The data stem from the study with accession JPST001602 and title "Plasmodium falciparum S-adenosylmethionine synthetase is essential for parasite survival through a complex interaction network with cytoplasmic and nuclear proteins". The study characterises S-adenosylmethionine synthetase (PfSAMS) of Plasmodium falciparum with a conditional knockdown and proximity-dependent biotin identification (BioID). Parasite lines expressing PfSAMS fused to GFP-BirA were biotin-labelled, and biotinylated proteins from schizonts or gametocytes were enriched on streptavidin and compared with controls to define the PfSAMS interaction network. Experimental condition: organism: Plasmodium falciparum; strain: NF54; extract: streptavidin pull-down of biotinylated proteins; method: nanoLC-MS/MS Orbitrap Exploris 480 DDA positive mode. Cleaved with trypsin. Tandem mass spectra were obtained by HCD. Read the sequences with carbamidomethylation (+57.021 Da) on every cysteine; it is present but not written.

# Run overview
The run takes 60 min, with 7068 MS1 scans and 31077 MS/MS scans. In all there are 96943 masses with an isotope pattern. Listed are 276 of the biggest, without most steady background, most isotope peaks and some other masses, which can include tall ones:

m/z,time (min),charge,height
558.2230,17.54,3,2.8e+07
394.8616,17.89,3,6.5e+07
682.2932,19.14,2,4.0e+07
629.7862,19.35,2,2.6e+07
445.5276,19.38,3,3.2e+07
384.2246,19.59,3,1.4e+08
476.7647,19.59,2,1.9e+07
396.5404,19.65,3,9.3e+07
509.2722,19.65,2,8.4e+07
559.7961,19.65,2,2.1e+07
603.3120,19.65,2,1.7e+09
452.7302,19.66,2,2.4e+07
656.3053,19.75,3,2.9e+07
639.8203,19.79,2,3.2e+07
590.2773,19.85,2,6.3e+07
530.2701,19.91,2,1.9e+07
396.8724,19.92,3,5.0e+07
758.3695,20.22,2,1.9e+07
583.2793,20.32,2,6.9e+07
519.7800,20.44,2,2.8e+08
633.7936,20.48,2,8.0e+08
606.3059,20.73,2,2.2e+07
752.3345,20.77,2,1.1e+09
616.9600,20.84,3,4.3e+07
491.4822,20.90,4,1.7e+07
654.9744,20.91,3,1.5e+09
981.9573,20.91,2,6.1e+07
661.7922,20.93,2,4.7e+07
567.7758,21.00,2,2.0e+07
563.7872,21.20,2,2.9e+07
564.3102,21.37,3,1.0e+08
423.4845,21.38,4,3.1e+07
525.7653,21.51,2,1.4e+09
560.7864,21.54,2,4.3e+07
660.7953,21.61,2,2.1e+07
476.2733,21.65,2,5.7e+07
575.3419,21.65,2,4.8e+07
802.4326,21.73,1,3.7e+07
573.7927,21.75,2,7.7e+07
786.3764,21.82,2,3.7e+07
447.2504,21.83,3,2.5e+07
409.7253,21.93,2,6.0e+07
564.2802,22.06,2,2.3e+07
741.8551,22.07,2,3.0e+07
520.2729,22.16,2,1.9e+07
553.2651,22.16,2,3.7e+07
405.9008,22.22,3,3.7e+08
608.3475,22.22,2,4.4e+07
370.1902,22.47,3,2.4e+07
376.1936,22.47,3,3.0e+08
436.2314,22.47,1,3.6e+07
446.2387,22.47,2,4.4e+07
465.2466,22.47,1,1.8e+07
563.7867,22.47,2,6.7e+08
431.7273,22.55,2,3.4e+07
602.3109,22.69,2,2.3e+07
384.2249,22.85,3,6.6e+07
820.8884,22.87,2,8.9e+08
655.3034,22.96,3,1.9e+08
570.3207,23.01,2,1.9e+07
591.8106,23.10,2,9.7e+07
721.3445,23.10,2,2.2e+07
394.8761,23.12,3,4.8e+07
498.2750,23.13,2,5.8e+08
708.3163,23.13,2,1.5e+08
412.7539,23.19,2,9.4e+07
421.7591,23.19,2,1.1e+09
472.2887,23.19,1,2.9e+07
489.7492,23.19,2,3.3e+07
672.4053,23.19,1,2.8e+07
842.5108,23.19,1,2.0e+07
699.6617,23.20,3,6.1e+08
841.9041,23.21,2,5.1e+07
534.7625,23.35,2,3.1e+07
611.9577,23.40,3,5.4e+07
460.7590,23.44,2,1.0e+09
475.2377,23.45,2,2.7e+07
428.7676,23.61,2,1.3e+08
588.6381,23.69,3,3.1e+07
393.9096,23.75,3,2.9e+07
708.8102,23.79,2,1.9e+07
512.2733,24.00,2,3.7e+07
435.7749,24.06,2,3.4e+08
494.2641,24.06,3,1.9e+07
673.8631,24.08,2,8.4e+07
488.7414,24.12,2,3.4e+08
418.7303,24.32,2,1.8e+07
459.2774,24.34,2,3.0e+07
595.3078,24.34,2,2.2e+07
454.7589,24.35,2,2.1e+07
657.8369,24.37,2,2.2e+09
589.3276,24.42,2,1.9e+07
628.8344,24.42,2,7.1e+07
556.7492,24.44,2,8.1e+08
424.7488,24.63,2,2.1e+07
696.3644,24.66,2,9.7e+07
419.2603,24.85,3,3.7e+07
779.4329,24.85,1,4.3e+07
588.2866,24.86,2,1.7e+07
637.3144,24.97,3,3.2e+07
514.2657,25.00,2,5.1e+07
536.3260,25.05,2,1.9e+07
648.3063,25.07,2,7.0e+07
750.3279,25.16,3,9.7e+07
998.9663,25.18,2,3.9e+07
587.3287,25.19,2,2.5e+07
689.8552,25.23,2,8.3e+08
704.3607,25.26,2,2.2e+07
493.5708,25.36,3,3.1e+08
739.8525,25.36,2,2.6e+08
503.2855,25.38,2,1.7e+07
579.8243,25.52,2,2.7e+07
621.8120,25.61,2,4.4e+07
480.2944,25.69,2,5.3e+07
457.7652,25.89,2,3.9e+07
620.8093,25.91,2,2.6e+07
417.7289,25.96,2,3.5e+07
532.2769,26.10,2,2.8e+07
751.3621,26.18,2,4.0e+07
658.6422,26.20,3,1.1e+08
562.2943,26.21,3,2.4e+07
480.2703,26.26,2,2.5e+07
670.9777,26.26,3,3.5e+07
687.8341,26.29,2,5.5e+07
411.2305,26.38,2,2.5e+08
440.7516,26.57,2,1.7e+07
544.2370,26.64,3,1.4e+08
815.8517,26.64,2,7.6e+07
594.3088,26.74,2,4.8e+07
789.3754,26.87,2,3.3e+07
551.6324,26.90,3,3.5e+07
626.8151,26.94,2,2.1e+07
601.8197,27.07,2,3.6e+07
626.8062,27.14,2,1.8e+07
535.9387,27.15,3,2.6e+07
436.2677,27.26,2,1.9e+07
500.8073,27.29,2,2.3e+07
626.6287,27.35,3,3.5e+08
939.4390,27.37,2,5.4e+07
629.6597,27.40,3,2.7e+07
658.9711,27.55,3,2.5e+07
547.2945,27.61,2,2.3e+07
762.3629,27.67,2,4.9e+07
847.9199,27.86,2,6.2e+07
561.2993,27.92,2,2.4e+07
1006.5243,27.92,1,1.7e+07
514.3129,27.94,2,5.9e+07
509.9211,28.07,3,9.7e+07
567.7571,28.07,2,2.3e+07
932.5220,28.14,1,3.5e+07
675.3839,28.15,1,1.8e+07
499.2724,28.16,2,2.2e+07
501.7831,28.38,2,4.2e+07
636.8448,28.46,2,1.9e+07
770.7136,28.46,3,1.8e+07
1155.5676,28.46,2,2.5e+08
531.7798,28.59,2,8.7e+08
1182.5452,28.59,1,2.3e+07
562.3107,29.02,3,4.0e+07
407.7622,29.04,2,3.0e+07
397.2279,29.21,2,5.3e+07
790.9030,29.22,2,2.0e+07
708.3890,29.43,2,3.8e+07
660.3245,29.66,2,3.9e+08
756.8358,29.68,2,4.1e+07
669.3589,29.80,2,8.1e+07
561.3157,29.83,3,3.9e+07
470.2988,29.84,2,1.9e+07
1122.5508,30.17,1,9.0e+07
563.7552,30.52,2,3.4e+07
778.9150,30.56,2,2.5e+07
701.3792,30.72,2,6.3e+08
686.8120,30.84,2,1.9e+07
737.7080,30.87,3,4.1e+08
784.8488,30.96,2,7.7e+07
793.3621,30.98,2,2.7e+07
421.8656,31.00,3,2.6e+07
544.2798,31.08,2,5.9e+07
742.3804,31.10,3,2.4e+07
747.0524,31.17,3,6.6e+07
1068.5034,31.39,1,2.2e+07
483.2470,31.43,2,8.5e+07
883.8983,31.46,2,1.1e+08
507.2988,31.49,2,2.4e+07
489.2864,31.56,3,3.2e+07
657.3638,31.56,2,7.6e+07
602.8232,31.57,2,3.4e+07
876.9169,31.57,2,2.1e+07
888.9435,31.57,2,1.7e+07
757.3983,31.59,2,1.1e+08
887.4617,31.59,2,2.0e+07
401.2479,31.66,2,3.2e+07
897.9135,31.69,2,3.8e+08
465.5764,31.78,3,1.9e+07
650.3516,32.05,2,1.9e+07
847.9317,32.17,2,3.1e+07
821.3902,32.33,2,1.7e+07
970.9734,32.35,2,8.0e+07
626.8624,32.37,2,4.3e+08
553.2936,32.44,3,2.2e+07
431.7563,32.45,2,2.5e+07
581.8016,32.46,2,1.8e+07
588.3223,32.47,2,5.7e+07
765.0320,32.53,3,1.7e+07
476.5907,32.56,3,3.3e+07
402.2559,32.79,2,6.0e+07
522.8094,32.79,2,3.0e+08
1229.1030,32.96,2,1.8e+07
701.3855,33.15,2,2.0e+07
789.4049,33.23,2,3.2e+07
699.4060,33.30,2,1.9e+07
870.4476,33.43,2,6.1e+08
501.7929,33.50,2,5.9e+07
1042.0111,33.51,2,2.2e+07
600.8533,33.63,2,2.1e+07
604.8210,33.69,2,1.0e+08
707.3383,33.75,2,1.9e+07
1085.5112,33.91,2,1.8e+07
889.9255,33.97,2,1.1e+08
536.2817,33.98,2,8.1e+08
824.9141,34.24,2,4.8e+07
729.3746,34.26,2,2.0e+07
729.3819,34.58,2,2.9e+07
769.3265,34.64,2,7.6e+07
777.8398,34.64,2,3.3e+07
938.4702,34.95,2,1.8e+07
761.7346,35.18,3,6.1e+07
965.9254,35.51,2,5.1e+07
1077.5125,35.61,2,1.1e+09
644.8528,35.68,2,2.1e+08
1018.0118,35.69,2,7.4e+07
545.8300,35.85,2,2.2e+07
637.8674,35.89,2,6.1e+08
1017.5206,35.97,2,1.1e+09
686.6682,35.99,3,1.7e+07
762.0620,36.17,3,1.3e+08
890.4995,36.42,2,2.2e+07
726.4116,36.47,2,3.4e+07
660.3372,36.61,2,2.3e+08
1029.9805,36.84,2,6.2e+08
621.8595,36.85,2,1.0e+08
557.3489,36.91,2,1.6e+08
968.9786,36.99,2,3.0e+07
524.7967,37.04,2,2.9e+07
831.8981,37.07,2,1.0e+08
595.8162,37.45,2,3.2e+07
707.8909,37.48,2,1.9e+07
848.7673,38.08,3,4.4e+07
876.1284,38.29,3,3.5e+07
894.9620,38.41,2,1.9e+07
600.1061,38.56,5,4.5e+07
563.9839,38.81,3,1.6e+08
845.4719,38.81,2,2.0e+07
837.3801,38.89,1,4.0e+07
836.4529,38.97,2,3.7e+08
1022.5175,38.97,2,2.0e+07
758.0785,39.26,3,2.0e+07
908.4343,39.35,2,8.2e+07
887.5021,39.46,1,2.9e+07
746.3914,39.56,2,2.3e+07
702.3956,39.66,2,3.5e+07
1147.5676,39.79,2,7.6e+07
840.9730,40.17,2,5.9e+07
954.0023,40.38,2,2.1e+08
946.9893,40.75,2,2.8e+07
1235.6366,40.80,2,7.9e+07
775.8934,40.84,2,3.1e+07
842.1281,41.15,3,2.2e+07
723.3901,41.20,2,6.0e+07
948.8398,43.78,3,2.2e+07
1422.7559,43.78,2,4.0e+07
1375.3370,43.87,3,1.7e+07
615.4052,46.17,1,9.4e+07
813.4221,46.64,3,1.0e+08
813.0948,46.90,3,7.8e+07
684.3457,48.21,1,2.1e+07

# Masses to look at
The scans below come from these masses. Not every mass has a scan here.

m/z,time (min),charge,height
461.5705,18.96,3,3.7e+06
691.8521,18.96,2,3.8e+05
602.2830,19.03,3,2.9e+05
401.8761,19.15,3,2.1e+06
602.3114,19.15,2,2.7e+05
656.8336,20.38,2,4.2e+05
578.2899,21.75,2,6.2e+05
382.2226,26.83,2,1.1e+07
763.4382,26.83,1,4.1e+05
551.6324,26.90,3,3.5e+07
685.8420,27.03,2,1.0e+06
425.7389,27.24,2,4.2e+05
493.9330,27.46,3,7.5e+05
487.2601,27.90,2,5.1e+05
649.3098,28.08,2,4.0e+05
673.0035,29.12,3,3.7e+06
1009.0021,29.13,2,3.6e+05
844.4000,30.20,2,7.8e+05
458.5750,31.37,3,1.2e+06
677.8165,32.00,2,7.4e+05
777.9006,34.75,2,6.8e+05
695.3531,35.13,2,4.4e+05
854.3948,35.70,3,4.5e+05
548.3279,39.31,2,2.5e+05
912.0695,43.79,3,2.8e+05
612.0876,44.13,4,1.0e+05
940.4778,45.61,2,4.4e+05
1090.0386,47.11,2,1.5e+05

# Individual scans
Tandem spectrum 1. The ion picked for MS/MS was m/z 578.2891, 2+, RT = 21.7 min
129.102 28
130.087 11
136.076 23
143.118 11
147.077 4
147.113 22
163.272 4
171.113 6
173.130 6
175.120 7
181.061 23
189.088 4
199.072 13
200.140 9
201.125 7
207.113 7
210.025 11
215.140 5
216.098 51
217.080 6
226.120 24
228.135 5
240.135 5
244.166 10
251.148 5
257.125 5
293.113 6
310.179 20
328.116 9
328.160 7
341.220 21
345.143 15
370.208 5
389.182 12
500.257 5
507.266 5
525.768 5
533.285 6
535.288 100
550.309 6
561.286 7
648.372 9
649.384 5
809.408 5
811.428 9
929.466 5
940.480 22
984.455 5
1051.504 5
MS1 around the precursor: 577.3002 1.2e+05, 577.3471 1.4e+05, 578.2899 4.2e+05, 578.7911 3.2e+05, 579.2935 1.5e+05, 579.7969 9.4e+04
Explained peaks: y1-H2O at 129.102 | y1-NH3 at 130.087 | imm Y at 136.076 | y1 at 147.113 | b2-NH3 at 199.072 | b2 at 216.098 | internal PQ at 226.120 | internal EY at 293.113 | y2 at 310.179 | b3-NH3 at 328.116 | b3 at 345.143 | internal PQY at 389.182 | y8-H2O²⁺ at 525.768 | y4 at 535.288 | y5 at 648.372 | y6 at 811.428 | y7 at 940.480 | y8-NH3 at 1051.504
Putative peptide: SQEYIPQYK
Assignment confidence: almost certain, 99%

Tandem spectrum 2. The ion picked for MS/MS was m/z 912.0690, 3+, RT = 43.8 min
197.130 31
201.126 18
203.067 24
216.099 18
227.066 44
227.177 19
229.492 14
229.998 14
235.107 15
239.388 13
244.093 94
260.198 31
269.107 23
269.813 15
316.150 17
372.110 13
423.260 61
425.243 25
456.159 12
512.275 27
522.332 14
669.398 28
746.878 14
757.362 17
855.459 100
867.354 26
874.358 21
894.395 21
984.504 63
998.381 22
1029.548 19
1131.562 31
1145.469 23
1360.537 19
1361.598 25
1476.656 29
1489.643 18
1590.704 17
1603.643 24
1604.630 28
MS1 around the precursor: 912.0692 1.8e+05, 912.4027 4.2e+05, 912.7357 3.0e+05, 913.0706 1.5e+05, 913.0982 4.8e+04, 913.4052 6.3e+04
Explained peaks: a2 at 216.099 | b2-NH3 at 227.066 | b2 at 244.093 | y2 at 260.198 | internal HM at 269.107 | y3 at 423.260 | y4 at 522.332 | y5 at 669.398 | y7 at 855.459 | b7 at 867.354 | y8 at 984.504 | b8 at 998.381 | y9 at 1131.562 | b9 at 1145.469 | y12 at 1476.656 | b13 at 1603.643
Putative peptide: DQEDEIHMFLDDDFEGEFVYLK
Assignment confidence: almost certain, 99%

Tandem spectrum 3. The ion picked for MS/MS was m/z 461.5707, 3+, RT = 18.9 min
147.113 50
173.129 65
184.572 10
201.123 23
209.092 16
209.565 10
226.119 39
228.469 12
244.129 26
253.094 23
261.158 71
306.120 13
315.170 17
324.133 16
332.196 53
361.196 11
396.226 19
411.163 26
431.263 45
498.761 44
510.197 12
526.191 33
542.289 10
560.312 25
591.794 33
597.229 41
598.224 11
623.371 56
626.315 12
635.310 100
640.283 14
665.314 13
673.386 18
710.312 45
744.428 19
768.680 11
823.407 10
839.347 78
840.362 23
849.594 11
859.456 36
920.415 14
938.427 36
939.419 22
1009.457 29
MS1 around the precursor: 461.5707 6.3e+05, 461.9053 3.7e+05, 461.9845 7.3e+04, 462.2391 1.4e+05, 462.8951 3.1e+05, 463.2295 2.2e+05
Explained peaks: y1 at 147.113 | a2 at 173.129 | b2 at 201.123 | y2-NH3 at 244.129 | internal HD at 253.094 | y2 at 261.158 | internal GEH-H2O at 306.120 | y3-NH3 at 315.170 | internal GEH at 324.133 | y3 at 332.196 | internal SGEH at 411.163 | y4 at 431.263 | y9²⁺ at 498.761 | y5-H2O at 542.289 | y5 at 560.312 | y11²⁺ at 591.794 | y12²⁺ at 635.310 | y6 at 673.386 | b7 at 710.312 | y7 at 744.428 | b8 at 823.407 | y8 at 859.456
Putative peptide: LSGEHDALEVANK
Assignment confidence: almost certain, 99%

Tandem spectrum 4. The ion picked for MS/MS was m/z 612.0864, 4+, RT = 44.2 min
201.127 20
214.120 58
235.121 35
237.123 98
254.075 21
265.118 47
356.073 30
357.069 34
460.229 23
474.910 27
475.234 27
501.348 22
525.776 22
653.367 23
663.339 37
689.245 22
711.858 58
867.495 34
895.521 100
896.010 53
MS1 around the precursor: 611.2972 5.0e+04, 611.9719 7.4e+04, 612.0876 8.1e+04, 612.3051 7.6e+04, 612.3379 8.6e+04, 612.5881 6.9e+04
Explained peaks: no ion series assigned
Putative peptide: no peptide assigned

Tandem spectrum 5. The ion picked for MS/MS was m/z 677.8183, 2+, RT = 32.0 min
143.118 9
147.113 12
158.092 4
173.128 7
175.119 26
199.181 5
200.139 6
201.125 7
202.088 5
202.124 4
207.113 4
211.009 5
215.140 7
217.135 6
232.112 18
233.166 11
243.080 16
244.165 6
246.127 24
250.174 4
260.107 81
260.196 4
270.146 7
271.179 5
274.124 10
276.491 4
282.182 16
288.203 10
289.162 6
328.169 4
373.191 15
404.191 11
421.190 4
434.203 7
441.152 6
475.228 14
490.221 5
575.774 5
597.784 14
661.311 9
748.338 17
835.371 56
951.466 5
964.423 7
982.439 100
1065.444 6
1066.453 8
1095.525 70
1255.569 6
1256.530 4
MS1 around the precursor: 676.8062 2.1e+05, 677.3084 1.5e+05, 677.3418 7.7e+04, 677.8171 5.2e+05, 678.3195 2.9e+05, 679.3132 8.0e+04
Explained peaks: y1-NH3 at 158.092 | y1 at 175.119 | a2 at 232.112 | internal CI-CO at 246.127 | b2 at 260.107 | internal CI at 274.124 | b3 at 373.191 | y4 at 404.191 | internal CIF at 421.190 | y5 at 475.228 | y6 at 661.311 | y7 at 748.338 | y8 at 835.371 | y9-H2O at 964.423 | y9 at 982.439 | y10 at 1095.525
Putative peptide: VCIFSSWAGGDR
Assignment confidence: almost certain, 99%

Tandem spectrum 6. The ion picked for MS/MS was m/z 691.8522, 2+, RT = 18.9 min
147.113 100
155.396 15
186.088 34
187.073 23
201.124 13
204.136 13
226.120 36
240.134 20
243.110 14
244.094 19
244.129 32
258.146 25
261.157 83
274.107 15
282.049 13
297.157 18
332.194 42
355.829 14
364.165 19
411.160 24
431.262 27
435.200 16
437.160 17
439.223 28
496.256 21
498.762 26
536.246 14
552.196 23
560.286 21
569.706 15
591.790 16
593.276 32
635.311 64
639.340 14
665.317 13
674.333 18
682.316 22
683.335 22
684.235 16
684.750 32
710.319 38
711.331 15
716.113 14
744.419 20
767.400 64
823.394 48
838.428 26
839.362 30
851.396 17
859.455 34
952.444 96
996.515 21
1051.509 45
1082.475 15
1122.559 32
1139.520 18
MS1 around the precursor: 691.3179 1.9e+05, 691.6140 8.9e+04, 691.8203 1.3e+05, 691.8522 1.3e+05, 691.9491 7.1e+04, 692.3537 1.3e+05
Same neutral mass as scan 3, at another charge and at about the same time. The peaks in common include scan 3's y2, y3, y4, y7, y8, y9²⁺, y11²⁺ and y12²⁺.
Explained peaks: y1 at 147.113 | internal AN at 186.088 | internal GE at 187.073 | b2 at 201.124 | b3-H2O at 240.134 | y2-NH3 at 244.129 | b3 at 258.146 | y2 at 261.157 | internal SGE at 274.107 | y3 at 332.194 | y4 at 431.262 | y9²⁺ at 498.762 | y11²⁺ at 591.790 | y12²⁺ at 635.311 | a7 at 682.316 | p-NH3²⁺ at 683.335 | b7 at 710.319 | y7 at 744.419 | b8 at 823.394 | y8 at 859.455 | b9 at 952.444 | y9 at 996.515 | b10 at 1051.509 | b11 at 1122.559
Putative peptide: LSGEHDALEVANK
Assignment confidence: almost certain, 99%

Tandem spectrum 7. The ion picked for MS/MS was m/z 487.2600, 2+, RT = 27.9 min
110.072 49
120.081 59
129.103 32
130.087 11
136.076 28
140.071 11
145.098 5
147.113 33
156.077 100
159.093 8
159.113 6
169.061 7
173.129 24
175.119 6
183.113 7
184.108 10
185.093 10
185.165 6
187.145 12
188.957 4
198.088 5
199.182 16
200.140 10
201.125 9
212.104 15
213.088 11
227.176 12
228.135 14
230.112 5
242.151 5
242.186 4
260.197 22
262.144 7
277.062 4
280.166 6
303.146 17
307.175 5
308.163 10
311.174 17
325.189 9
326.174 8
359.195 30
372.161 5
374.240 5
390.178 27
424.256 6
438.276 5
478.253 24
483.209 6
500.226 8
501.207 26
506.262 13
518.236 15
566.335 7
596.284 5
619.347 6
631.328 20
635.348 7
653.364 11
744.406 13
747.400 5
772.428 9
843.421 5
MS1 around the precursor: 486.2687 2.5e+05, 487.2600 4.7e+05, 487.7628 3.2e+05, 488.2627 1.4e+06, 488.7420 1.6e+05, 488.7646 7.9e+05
Explained peaks: imm H at 110.072 | imm F at 120.081 | y1 at 156.077 | internal LL-CO at 199.182 | b2-H2O at 212.104 | b2-NH3 at 213.088 | internal LL at 227.176 | b2 at 230.112 | internal LQ at 242.151 | y2 at 303.146 | b3-H2O at 325.189 | b3-NH3 at 326.174 | y3 at 390.178 | b4-H2O at 438.276 | p-H2O²⁺ at 478.253 | y4-H2O at 500.226 | y4-NH3 at 501.207 | y4 at 518.236 | b5-H2O at 566.335 | y5 at 631.328 | b6-H2O at 653.364 | y6 at 744.406
Putative peptide: QTLLQSFH
Assignment confidence: almost certain, 99%

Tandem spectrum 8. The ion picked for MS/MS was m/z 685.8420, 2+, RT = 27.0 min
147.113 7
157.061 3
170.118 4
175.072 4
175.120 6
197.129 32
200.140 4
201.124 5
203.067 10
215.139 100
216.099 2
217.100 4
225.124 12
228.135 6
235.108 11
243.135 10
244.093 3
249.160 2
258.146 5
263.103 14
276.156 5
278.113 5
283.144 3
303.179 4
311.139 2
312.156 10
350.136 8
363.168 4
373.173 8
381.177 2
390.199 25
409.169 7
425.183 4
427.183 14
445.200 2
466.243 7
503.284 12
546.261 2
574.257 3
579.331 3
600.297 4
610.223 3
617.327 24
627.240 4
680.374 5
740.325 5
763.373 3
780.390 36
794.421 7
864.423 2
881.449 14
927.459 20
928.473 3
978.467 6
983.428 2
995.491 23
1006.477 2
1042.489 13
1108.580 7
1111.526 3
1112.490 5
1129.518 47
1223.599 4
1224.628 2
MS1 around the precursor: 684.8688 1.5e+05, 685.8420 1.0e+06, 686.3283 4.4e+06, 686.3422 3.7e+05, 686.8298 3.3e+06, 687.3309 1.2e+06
Explained peaks: y1 at 175.120 | a2 at 235.108 | b2 at 263.103 | y2 at 303.179 | y3 at 466.243 | y4 at 579.331 | y5 at 680.374 | y6 at 794.421 | y7-NH3 at 864.423 | y7 at 881.449 | y8-NH3 at 978.467 | y8 at 995.491 | y9 at 1108.580 | y10 at 1223.599
Putative peptide: FDINSNTLYQR
Assignment confidence: almost certain, 99%

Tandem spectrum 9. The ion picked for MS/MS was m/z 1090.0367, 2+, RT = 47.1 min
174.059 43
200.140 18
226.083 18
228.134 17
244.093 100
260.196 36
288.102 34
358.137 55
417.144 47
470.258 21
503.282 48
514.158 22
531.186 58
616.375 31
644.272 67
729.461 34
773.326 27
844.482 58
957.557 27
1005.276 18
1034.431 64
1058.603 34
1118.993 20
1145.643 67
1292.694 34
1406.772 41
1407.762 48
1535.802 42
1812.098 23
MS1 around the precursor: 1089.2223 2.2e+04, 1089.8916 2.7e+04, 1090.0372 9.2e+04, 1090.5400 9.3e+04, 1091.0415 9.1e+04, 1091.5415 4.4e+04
Explained peaks: b1 at 174.059 | internal NL-CO at 200.140 | internal NE-H2O at 226.083 | internal NL at 228.134 | internal NE at 244.093 | y2 at 260.196 | b2 at 288.102 | internal NEN at 358.137 | b3 at 417.144 | internal LLNE at 470.258 | y4 at 503.282 | b4-NH3 at 514.158 | b4 at 531.186 | y5 at 616.375 | b5 at 644.272 | y6 at 729.461 | b6 at 773.326 | y7 at 844.482 | y8 at 957.557 | b8 at 1034.431 | y9 at 1058.603 | y10 at 1145.643 | y11 at 1292.694 | y12 at 1406.772 | y13 at 1535.802
Putative peptide: [Acetyl]-MNENLENFSTIDLLNELK
Assignment confidence: almost certain, 99%

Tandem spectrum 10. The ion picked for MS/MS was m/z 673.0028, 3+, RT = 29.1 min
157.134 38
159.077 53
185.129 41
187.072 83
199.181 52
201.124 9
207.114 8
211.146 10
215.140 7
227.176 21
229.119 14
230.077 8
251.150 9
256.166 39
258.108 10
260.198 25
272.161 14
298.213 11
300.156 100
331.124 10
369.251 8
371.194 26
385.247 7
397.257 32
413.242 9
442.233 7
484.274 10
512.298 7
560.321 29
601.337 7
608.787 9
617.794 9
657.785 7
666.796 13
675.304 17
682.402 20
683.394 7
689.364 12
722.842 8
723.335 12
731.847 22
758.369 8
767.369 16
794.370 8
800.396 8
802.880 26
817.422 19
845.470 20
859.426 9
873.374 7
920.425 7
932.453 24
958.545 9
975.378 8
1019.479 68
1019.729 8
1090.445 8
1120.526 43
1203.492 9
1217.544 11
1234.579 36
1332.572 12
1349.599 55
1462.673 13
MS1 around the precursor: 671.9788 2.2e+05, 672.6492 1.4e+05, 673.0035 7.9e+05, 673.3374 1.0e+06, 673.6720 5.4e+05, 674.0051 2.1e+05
Explained peaks: internal IA-CO at 157.134 | a2 at 159.077 | internal IA at 185.129 | b2 at 187.072 | internal II-CO at 199.181 | internal LD-CO at 201.124 | internal II at 227.176 | internal LD at 229.119 | internal DN at 230.077 | internal HI at 251.150 | internal IAA at 256.166 | internal QE at 258.108 | y2 at 260.198 | a3 at 272.161 | internal IIA at 298.213 | b3 at 300.156 | internal DNT at 331.124 | internal IIAA at 369.251 | internal AALD at 371.194 | a4 at 385.247 | y3 at 397.257 | b4 at 413.242 | b5 at 484.274 | y4 at 560.321 | y10-H2O²⁺ at 608.787 | y10²⁺ at 617.794 | y11-NH3²⁺ at 666.796 | y11²⁺ at 675.304 | y5 at 689.364 | y12-H2O²⁺ at 722.842 | y12-NH3²⁺ at 723.335 | y12²⁺ at 731.847 | y13-H2O²⁺ at 758.369 | y13²⁺ at 767.369 | y14-NH3²⁺ at 794.370 | y6-NH3 at 800.396 | y14²⁺ at 802.880 | y6 at 817.422 | y15²⁺ at 859.426 | y7 at 932.453 | y8 at 1019.479 | y9 at 1120.526 | y10-NH3 at 1217.544 | y10 at 1234.579 | y11-NH3 at 1332.572 | y11 at 1349.599 | y12 at 1462.673
Putative peptide: GEIIAALDNTSDQEYHIK
Assignment confidence: almost certain, 99%

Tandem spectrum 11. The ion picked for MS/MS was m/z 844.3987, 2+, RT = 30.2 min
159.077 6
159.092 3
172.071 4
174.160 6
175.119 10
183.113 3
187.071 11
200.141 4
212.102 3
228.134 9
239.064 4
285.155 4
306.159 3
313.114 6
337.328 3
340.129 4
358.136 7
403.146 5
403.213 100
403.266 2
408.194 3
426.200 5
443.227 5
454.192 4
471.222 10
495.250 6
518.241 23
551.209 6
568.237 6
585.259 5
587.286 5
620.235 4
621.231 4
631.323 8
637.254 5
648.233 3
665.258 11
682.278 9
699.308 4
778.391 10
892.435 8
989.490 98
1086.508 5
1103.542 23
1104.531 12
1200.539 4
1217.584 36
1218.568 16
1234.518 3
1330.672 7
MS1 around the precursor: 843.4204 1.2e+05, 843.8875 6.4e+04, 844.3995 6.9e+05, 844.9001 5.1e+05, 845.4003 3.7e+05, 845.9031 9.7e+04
Explained peaks: a2 at 159.077 | internal GN at 172.071 | y1 at 175.119 | b2 at 187.071 | internal NL-CO at 200.141 | internal NP at 212.102 | internal NL at 228.134 | internal GNL at 285.155 | y2 at 306.159 | b4-H2O at 340.129 | b4 at 358.136 | y3 at 403.213 | a5 at 443.227 | b5-NH3 at 454.192 | b5 at 471.222 | y8²⁺ at 495.250 | y4 at 518.241 | b6-NH3 at 568.237 | b6 at 585.259 | internal PNFID at 587.286 | y5 at 631.323 | b7-NH3 at 682.278 | b7 at 699.308 | y6 at 778.391 | y7 at 892.435 | y8 at 989.490 | y9-NH3 at 1086.508 | y9 at 1103.542 | y10-NH3 at 1200.539 | y10 at 1217.584 | y11 at 1330.672
Putative peptide: GEGNLNNPNFIDPMR
Assignment confidence: almost certain, 99%

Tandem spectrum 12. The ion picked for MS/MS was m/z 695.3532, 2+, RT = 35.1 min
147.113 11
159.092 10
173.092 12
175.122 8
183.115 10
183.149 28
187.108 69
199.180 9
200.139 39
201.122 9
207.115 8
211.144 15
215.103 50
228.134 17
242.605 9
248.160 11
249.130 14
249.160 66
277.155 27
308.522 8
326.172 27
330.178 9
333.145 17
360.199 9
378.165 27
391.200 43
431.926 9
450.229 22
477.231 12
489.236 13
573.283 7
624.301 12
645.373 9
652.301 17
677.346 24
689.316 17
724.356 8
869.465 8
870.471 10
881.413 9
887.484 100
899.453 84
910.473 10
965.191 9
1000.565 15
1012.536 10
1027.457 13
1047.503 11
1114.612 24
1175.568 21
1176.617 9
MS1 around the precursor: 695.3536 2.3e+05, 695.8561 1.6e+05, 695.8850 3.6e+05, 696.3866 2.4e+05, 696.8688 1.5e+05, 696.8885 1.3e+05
Explained peaks: y1 at 147.113 | a2 at 187.108 | b2 at 215.103 | y2 at 248.160 | internal PID at 326.172 | b3 at 378.165 | y7²⁺ at 450.229 | internal PIDY at 489.236 | internal PIDYY at 652.301 | y5 at 689.316 | y7 at 899.453 | y8 at 1012.536
Putative peptide: DVYLPIDYYTK
Assignment confidence: almost certain, 99%
Probable second peptide in the scan: YLNLPISITNDK, 2+, precursor 695.89. Ions: b2 at 277.155 | b3 at 391.200 | y4 at 477.231 | y6 at 677.346 | y8 at 887.484 | y9 at 1000.565 | y10 at 1114.612

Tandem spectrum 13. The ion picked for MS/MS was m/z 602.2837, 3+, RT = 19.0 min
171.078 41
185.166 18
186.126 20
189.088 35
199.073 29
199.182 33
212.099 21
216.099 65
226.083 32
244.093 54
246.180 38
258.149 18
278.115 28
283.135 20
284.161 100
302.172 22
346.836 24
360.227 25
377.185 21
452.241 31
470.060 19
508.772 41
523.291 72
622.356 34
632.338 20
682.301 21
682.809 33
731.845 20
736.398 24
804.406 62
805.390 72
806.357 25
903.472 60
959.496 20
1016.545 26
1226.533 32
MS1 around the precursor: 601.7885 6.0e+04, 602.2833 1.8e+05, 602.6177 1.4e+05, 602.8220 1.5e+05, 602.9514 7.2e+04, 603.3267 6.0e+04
Explained peaks: a2 at 216.099 | b2-H2O at 226.083 | b2 at 244.093 | y2 at 246.180 | y3 at 360.227 | y4 at 523.291 | y5 at 622.356 | y11²⁺ at 682.301 | y11²⁺ isotope at 682.809 | y12²⁺ at 731.845 | y6 at 736.398 | y10 at 1226.533
Putative peptide: NEVVHCDNTNVYNVK
Assignment confidence: almost certain, 99%

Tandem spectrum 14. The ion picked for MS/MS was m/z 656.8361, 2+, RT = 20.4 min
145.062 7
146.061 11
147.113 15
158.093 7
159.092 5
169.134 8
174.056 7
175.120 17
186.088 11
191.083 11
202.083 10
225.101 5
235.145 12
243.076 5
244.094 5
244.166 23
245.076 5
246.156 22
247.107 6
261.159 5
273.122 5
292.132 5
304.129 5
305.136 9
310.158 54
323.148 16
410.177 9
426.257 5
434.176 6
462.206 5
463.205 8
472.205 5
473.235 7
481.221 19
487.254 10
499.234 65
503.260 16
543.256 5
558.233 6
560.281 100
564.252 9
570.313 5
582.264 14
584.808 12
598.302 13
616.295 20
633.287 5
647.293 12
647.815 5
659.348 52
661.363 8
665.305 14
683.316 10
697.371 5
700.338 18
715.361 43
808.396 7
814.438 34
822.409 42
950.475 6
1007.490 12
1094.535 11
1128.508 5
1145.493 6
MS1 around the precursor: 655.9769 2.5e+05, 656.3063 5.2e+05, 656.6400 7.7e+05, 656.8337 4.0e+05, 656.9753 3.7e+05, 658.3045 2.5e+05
Explained peaks: b2 at 145.062 | y1 at 147.113 | y2 at 244.166 | internal VEEN at 472.205 | b3-H2O at 481.221 | y4 at 487.254 | b3 at 499.234 | y8²⁺ at 584.808 | b4 at 598.302 | y5 at 616.295 | b5 at 697.371 | y6 at 715.361 | b6-H2O at 808.396 | y7 at 814.438
Putative peptide: SGK[Biotin]VVEENPK
Assignment confidence: highly likely, 90%

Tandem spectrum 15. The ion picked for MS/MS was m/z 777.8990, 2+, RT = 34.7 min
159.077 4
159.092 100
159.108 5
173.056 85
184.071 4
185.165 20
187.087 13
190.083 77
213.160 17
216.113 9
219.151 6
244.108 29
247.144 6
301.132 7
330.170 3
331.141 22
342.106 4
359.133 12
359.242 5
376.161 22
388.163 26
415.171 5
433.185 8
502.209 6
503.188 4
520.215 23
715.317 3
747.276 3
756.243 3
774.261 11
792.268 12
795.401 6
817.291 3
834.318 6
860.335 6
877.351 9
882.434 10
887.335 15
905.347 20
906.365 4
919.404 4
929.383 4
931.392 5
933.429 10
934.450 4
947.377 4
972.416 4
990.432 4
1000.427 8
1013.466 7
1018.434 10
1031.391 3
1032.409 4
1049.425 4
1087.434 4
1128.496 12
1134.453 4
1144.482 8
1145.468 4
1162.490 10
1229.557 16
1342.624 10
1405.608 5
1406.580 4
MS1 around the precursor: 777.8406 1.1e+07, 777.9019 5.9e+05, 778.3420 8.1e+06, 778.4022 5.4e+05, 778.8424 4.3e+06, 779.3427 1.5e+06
Explained peaks: a2 at 185.165 | b2 at 213.160 | y3 at 359.242 | y7 at 795.401 | y8 at 882.434 | y9 at 1013.466 | y10 at 1128.496 | y11 at 1229.557 | y12 at 1342.624
Putative peptide: VILTDMSSYADALR
Assignment confidence: highly likely, 90%

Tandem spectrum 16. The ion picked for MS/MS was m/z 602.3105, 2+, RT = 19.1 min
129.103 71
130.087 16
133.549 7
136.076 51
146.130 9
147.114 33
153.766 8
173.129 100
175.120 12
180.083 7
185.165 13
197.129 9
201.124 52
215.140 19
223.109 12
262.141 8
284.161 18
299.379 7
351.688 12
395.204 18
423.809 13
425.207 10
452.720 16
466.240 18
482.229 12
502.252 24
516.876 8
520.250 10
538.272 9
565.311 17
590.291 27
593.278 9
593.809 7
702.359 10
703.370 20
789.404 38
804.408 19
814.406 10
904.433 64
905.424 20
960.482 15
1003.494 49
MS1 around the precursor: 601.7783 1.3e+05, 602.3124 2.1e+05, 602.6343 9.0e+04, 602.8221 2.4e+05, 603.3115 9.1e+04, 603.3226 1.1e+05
Explained peaks: imm Y at 136.076 | a2 at 173.129 | y1 at 175.120 | b2 at 201.124 | y5²⁺ at 351.688 | y6²⁺ at 395.204 | b8-NH3²⁺ at 425.207 | y7²⁺ at 452.720 | y3 at 466.240 | b5 at 502.252 | y4 at 565.311 | y5 at 702.359 | y6 at 789.404 | y7 at 904.433 | y8 at 1003.494
Putative peptide: SIVDSHVQYR
Assignment confidence: almost certain, 99%

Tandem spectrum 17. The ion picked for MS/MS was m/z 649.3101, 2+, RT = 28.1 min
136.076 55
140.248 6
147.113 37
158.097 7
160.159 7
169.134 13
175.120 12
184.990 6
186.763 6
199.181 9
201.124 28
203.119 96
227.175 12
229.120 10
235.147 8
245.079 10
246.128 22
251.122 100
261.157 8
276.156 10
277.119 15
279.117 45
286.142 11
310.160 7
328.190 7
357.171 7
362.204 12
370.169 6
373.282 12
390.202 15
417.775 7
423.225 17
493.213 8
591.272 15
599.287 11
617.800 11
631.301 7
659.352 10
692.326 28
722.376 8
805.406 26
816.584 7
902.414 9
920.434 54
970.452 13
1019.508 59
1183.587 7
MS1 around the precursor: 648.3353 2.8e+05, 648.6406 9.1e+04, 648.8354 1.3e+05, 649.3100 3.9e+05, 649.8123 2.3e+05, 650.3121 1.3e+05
Explained peaks: y1 at 147.113 | internal DL-CO at 201.124 | internal DL at 229.120 | a2 at 251.122 | y2 at 261.157 | b2 at 279.117 | internal VDL at 328.190 | y3 at 362.204 | b4 at 493.213 | y5 at 591.272 | y6 at 692.326 | y7 at 805.406 | y8 at 920.434 | y9 at 1019.508
Putative peptide: FMVDLTNDTNK
Assignment confidence: almost certain, 99%

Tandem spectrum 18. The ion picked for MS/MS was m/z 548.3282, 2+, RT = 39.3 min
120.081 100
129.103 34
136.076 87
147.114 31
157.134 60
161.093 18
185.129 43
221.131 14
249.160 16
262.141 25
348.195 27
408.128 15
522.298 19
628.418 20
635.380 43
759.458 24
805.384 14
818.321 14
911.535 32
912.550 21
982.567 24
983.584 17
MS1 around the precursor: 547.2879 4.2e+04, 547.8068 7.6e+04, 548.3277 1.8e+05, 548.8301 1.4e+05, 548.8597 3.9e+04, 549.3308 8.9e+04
Explained peaks: imm F at 120.081 | y1-H2O at 129.103 | imm Y at 136.076 | y1 at 147.114 | a2 at 157.134 | b2 at 185.129 | y2 at 262.141 | b3 at 348.195 | y4 at 522.298 | y5 at 635.380 | y7 at 911.535 | y8 at 982.567
Putative peptide: IAYLIFLDK
Assignment confidence: almost certain, 99%

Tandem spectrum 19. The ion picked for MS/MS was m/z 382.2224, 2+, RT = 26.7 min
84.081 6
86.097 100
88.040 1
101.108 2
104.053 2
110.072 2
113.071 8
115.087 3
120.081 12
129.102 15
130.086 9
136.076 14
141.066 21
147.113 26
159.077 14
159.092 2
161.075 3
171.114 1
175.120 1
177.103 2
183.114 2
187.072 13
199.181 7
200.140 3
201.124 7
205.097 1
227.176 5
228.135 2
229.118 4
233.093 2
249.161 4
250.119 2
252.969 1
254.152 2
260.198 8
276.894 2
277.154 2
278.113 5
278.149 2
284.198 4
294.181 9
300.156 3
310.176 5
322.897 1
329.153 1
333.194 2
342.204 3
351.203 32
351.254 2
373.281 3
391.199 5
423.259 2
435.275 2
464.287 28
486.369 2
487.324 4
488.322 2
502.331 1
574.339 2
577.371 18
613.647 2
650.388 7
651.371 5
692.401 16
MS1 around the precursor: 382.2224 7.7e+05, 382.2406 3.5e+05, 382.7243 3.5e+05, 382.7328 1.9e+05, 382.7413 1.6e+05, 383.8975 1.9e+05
Explained peaks: imm K-NH3 at 84.081 | imm L/I at 86.097 | imm D at 88.040 | imm K at 101.108 | imm F at 120.081 | y1-H2O at 129.102 | y1-NH3 at 130.086 | y1 at 147.113 | a2 at 159.077 | internal IG at 171.114 | internal GF-CO at 177.103 | b2 at 187.072 | internal II-CO at 199.181 | internal DI-CO at 201.124 | internal GF at 205.097 | internal II at 227.176 | internal DI at 229.118 | y2-NH3 at 277.154 | internal IIG at 284.198 | y2 at 294.181 | b3 at 300.156 | y3-H2O at 333.194 | internal DII at 342.204 | y3 at 351.203 | y4 at 464.287 | y5 at 577.371 | y6 at 692.401
Putative peptide: ADIIGFK
Assignment confidence: almost certain, 99%

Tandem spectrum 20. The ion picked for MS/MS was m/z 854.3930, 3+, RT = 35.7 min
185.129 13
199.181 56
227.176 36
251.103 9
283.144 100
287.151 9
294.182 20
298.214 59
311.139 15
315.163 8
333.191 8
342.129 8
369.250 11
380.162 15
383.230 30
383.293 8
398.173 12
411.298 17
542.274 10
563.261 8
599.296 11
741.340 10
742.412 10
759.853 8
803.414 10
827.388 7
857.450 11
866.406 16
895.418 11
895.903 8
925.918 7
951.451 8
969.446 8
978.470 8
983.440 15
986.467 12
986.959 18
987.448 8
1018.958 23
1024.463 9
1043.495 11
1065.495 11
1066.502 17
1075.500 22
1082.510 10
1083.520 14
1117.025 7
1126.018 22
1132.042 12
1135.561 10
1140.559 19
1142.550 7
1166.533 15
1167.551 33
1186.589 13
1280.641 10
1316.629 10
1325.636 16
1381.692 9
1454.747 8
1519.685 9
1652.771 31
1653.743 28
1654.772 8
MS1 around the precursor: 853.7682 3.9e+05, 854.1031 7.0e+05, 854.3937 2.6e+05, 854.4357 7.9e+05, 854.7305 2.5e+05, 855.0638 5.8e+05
Explained peaks: a2 at 283.144 | y2 at 294.182 | b2 at 311.139 | internal PED at 342.129 | b3-H2O at 380.162 | b3 at 398.173 | y9²⁺ at 542.274 | y6 at 742.412 | y7 at 857.450 | y16²⁺ at 895.418 | y8-NH3 at 969.446 | y8 at 986.467 | y18-NH3²⁺ at 1024.463 | y9-NH3 at 1066.502 | y19²⁺ at 1082.510 | y9 at 1083.520 | y20-H2O²⁺ at 1117.025 | y20²⁺ at 1126.018 | y10 at 1140.559 | y15 at 1652.771
Putative peptide: FYSVQFHPEGNN[Deamidated]GPEDTSFLFK
Assignment confidence: more likely than not, 75%
Alternative assignments: FYSVQFHPEGN[Deamidated]NGPEDTSFLFK [less likely, 15%]

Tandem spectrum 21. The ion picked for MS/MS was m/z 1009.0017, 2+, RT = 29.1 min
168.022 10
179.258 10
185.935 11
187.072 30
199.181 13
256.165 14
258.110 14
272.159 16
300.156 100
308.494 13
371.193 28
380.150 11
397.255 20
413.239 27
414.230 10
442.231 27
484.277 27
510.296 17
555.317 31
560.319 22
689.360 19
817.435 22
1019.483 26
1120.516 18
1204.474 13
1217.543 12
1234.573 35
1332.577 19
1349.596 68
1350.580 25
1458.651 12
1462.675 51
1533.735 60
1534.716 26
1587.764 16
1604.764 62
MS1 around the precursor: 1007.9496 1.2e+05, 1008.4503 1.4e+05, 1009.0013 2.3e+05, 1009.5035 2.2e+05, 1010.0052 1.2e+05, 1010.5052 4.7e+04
The same neutral mass as scan 10, at another charge and at about the same time. Recurring here: scan 10's y4, y5, y6, y8, y9, y10, y11 and y12.
Explained peaks: b2 at 187.072 | internal IAA at 256.165 | internal QE at 258.110 | a3 at 272.159 | b3 at 300.156 | internal AALD at 371.193 | y3 at 397.255 | b4 at 413.239 | b5 at 484.277 | b6 at 555.317 | y4 at 560.319 | y5 at 689.360 | y6 at 817.435 | y8 at 1019.483 | y9 at 1120.516 | y10-NH3 at 1217.543 | y10 at 1234.573 | y11-NH3 at 1332.577 | y11 at 1349.596 | y12 at 1462.675 | y13 at 1533.735 | y14 at 1604.764
Putative peptide: GEIIAALDNTSDQEYHIK
Assignment confidence: almost certain, 99%

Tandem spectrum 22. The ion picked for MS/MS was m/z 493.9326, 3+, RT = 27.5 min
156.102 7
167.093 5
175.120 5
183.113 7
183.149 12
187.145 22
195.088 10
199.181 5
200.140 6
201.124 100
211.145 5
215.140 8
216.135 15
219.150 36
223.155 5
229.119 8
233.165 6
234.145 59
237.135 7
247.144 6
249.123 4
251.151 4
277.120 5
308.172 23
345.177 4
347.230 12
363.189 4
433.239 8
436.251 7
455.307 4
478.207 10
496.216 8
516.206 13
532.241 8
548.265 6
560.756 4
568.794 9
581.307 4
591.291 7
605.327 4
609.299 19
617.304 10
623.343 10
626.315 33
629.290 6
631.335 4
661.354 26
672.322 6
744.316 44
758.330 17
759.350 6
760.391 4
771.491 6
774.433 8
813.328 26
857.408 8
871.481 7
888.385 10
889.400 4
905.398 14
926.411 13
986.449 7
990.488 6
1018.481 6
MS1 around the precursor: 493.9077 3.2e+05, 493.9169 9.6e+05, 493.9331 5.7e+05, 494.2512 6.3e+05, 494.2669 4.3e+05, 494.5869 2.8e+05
Explained peaks: b2 at 237.135 | y4 at 433.239 | y8²⁺ at 436.251 | b5-H2O at 478.207 | b5 at 496.216 | y5 at 548.265 | b11²⁺ at 581.307 | b6-H2O at 591.291 | b6 at 609.299 | y6 at 661.354 | y7 at 774.433 | y8 at 871.481
Putative peptide: VHGDSLPILDNATK
Assignment confidence: highly likely, 90%
Probable second peptide in the scan: DIDREDIEFISK, 3+, precursor 493.92. Ions: b2 at 229.119 | y2 at 234.145 | y3 at 347.230 | y5 at 623.343 | b5 at 629.290 | b6 at 744.316 | b8 at 986.449

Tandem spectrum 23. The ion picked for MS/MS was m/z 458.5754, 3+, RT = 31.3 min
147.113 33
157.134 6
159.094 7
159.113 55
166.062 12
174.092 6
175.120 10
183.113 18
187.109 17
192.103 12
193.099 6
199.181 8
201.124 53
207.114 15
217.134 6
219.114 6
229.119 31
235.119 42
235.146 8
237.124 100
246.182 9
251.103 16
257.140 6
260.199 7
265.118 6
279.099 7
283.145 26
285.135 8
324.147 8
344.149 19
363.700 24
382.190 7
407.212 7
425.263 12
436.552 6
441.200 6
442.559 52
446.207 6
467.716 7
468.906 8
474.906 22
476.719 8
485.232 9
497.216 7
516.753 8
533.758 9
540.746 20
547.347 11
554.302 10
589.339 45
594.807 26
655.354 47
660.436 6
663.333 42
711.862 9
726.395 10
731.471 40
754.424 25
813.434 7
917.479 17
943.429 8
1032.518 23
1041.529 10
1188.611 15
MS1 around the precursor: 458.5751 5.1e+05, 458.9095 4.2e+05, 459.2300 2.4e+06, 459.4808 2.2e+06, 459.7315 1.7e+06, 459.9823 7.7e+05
Explained peaks: y1 at 175.120 | a2 at 201.124 | b2 at 229.119 | internal DLD at 344.149 | y3 at 425.263 | y8²⁺ at 516.753 | y4 at 554.302 | y5 at 655.354 | y6 at 754.424 | y7 at 917.479 | y8 at 1032.518
Putative peptide: LDLDYVTEHIR
Assignment confidence: almost certain, 99%

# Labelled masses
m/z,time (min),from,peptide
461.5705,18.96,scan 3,LSGEHDALEVANK
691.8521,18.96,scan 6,LSGEHDALEVANK
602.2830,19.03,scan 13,NEVVHCDNTNVYNVK
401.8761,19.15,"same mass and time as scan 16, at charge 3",SIVDSHVQYR
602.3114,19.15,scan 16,SIVDSHVQYR
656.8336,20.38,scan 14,SGK[Biotin]VVEENPK
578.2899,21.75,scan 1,SQEYIPQYK
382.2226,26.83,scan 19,ADIIGFK
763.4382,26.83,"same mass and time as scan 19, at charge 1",ADIIGFK
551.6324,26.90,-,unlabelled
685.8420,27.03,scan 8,FDINSNTLYQR
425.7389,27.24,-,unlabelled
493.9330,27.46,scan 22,VHGDSLPILDNATK
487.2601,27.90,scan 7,QTLLQSFH
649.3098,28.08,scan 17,FMVDLTNDTNK
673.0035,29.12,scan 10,GEIIAALDNTSDQEYHIK
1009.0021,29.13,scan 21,GEIIAALDNTSDQEYHIK
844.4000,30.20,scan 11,GEGNLNNPNFIDPMR
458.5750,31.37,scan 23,LDLDYVTEHIR
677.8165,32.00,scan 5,VCIFSSWAGGDR
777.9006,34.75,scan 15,VILTDMSSYADALR
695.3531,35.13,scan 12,DVYLPIDYYTK
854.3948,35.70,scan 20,FYSVQFHPEGNN[Deamidated]GPEDTSFLFK (site uncertain)
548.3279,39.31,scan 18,IAYLIFLDK
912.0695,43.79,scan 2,DQEDEIHMFLDDDFEGEFVYLK
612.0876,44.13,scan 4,unlabelled
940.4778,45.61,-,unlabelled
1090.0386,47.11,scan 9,[Acetyl]-MNENLENFSTIDLLNELK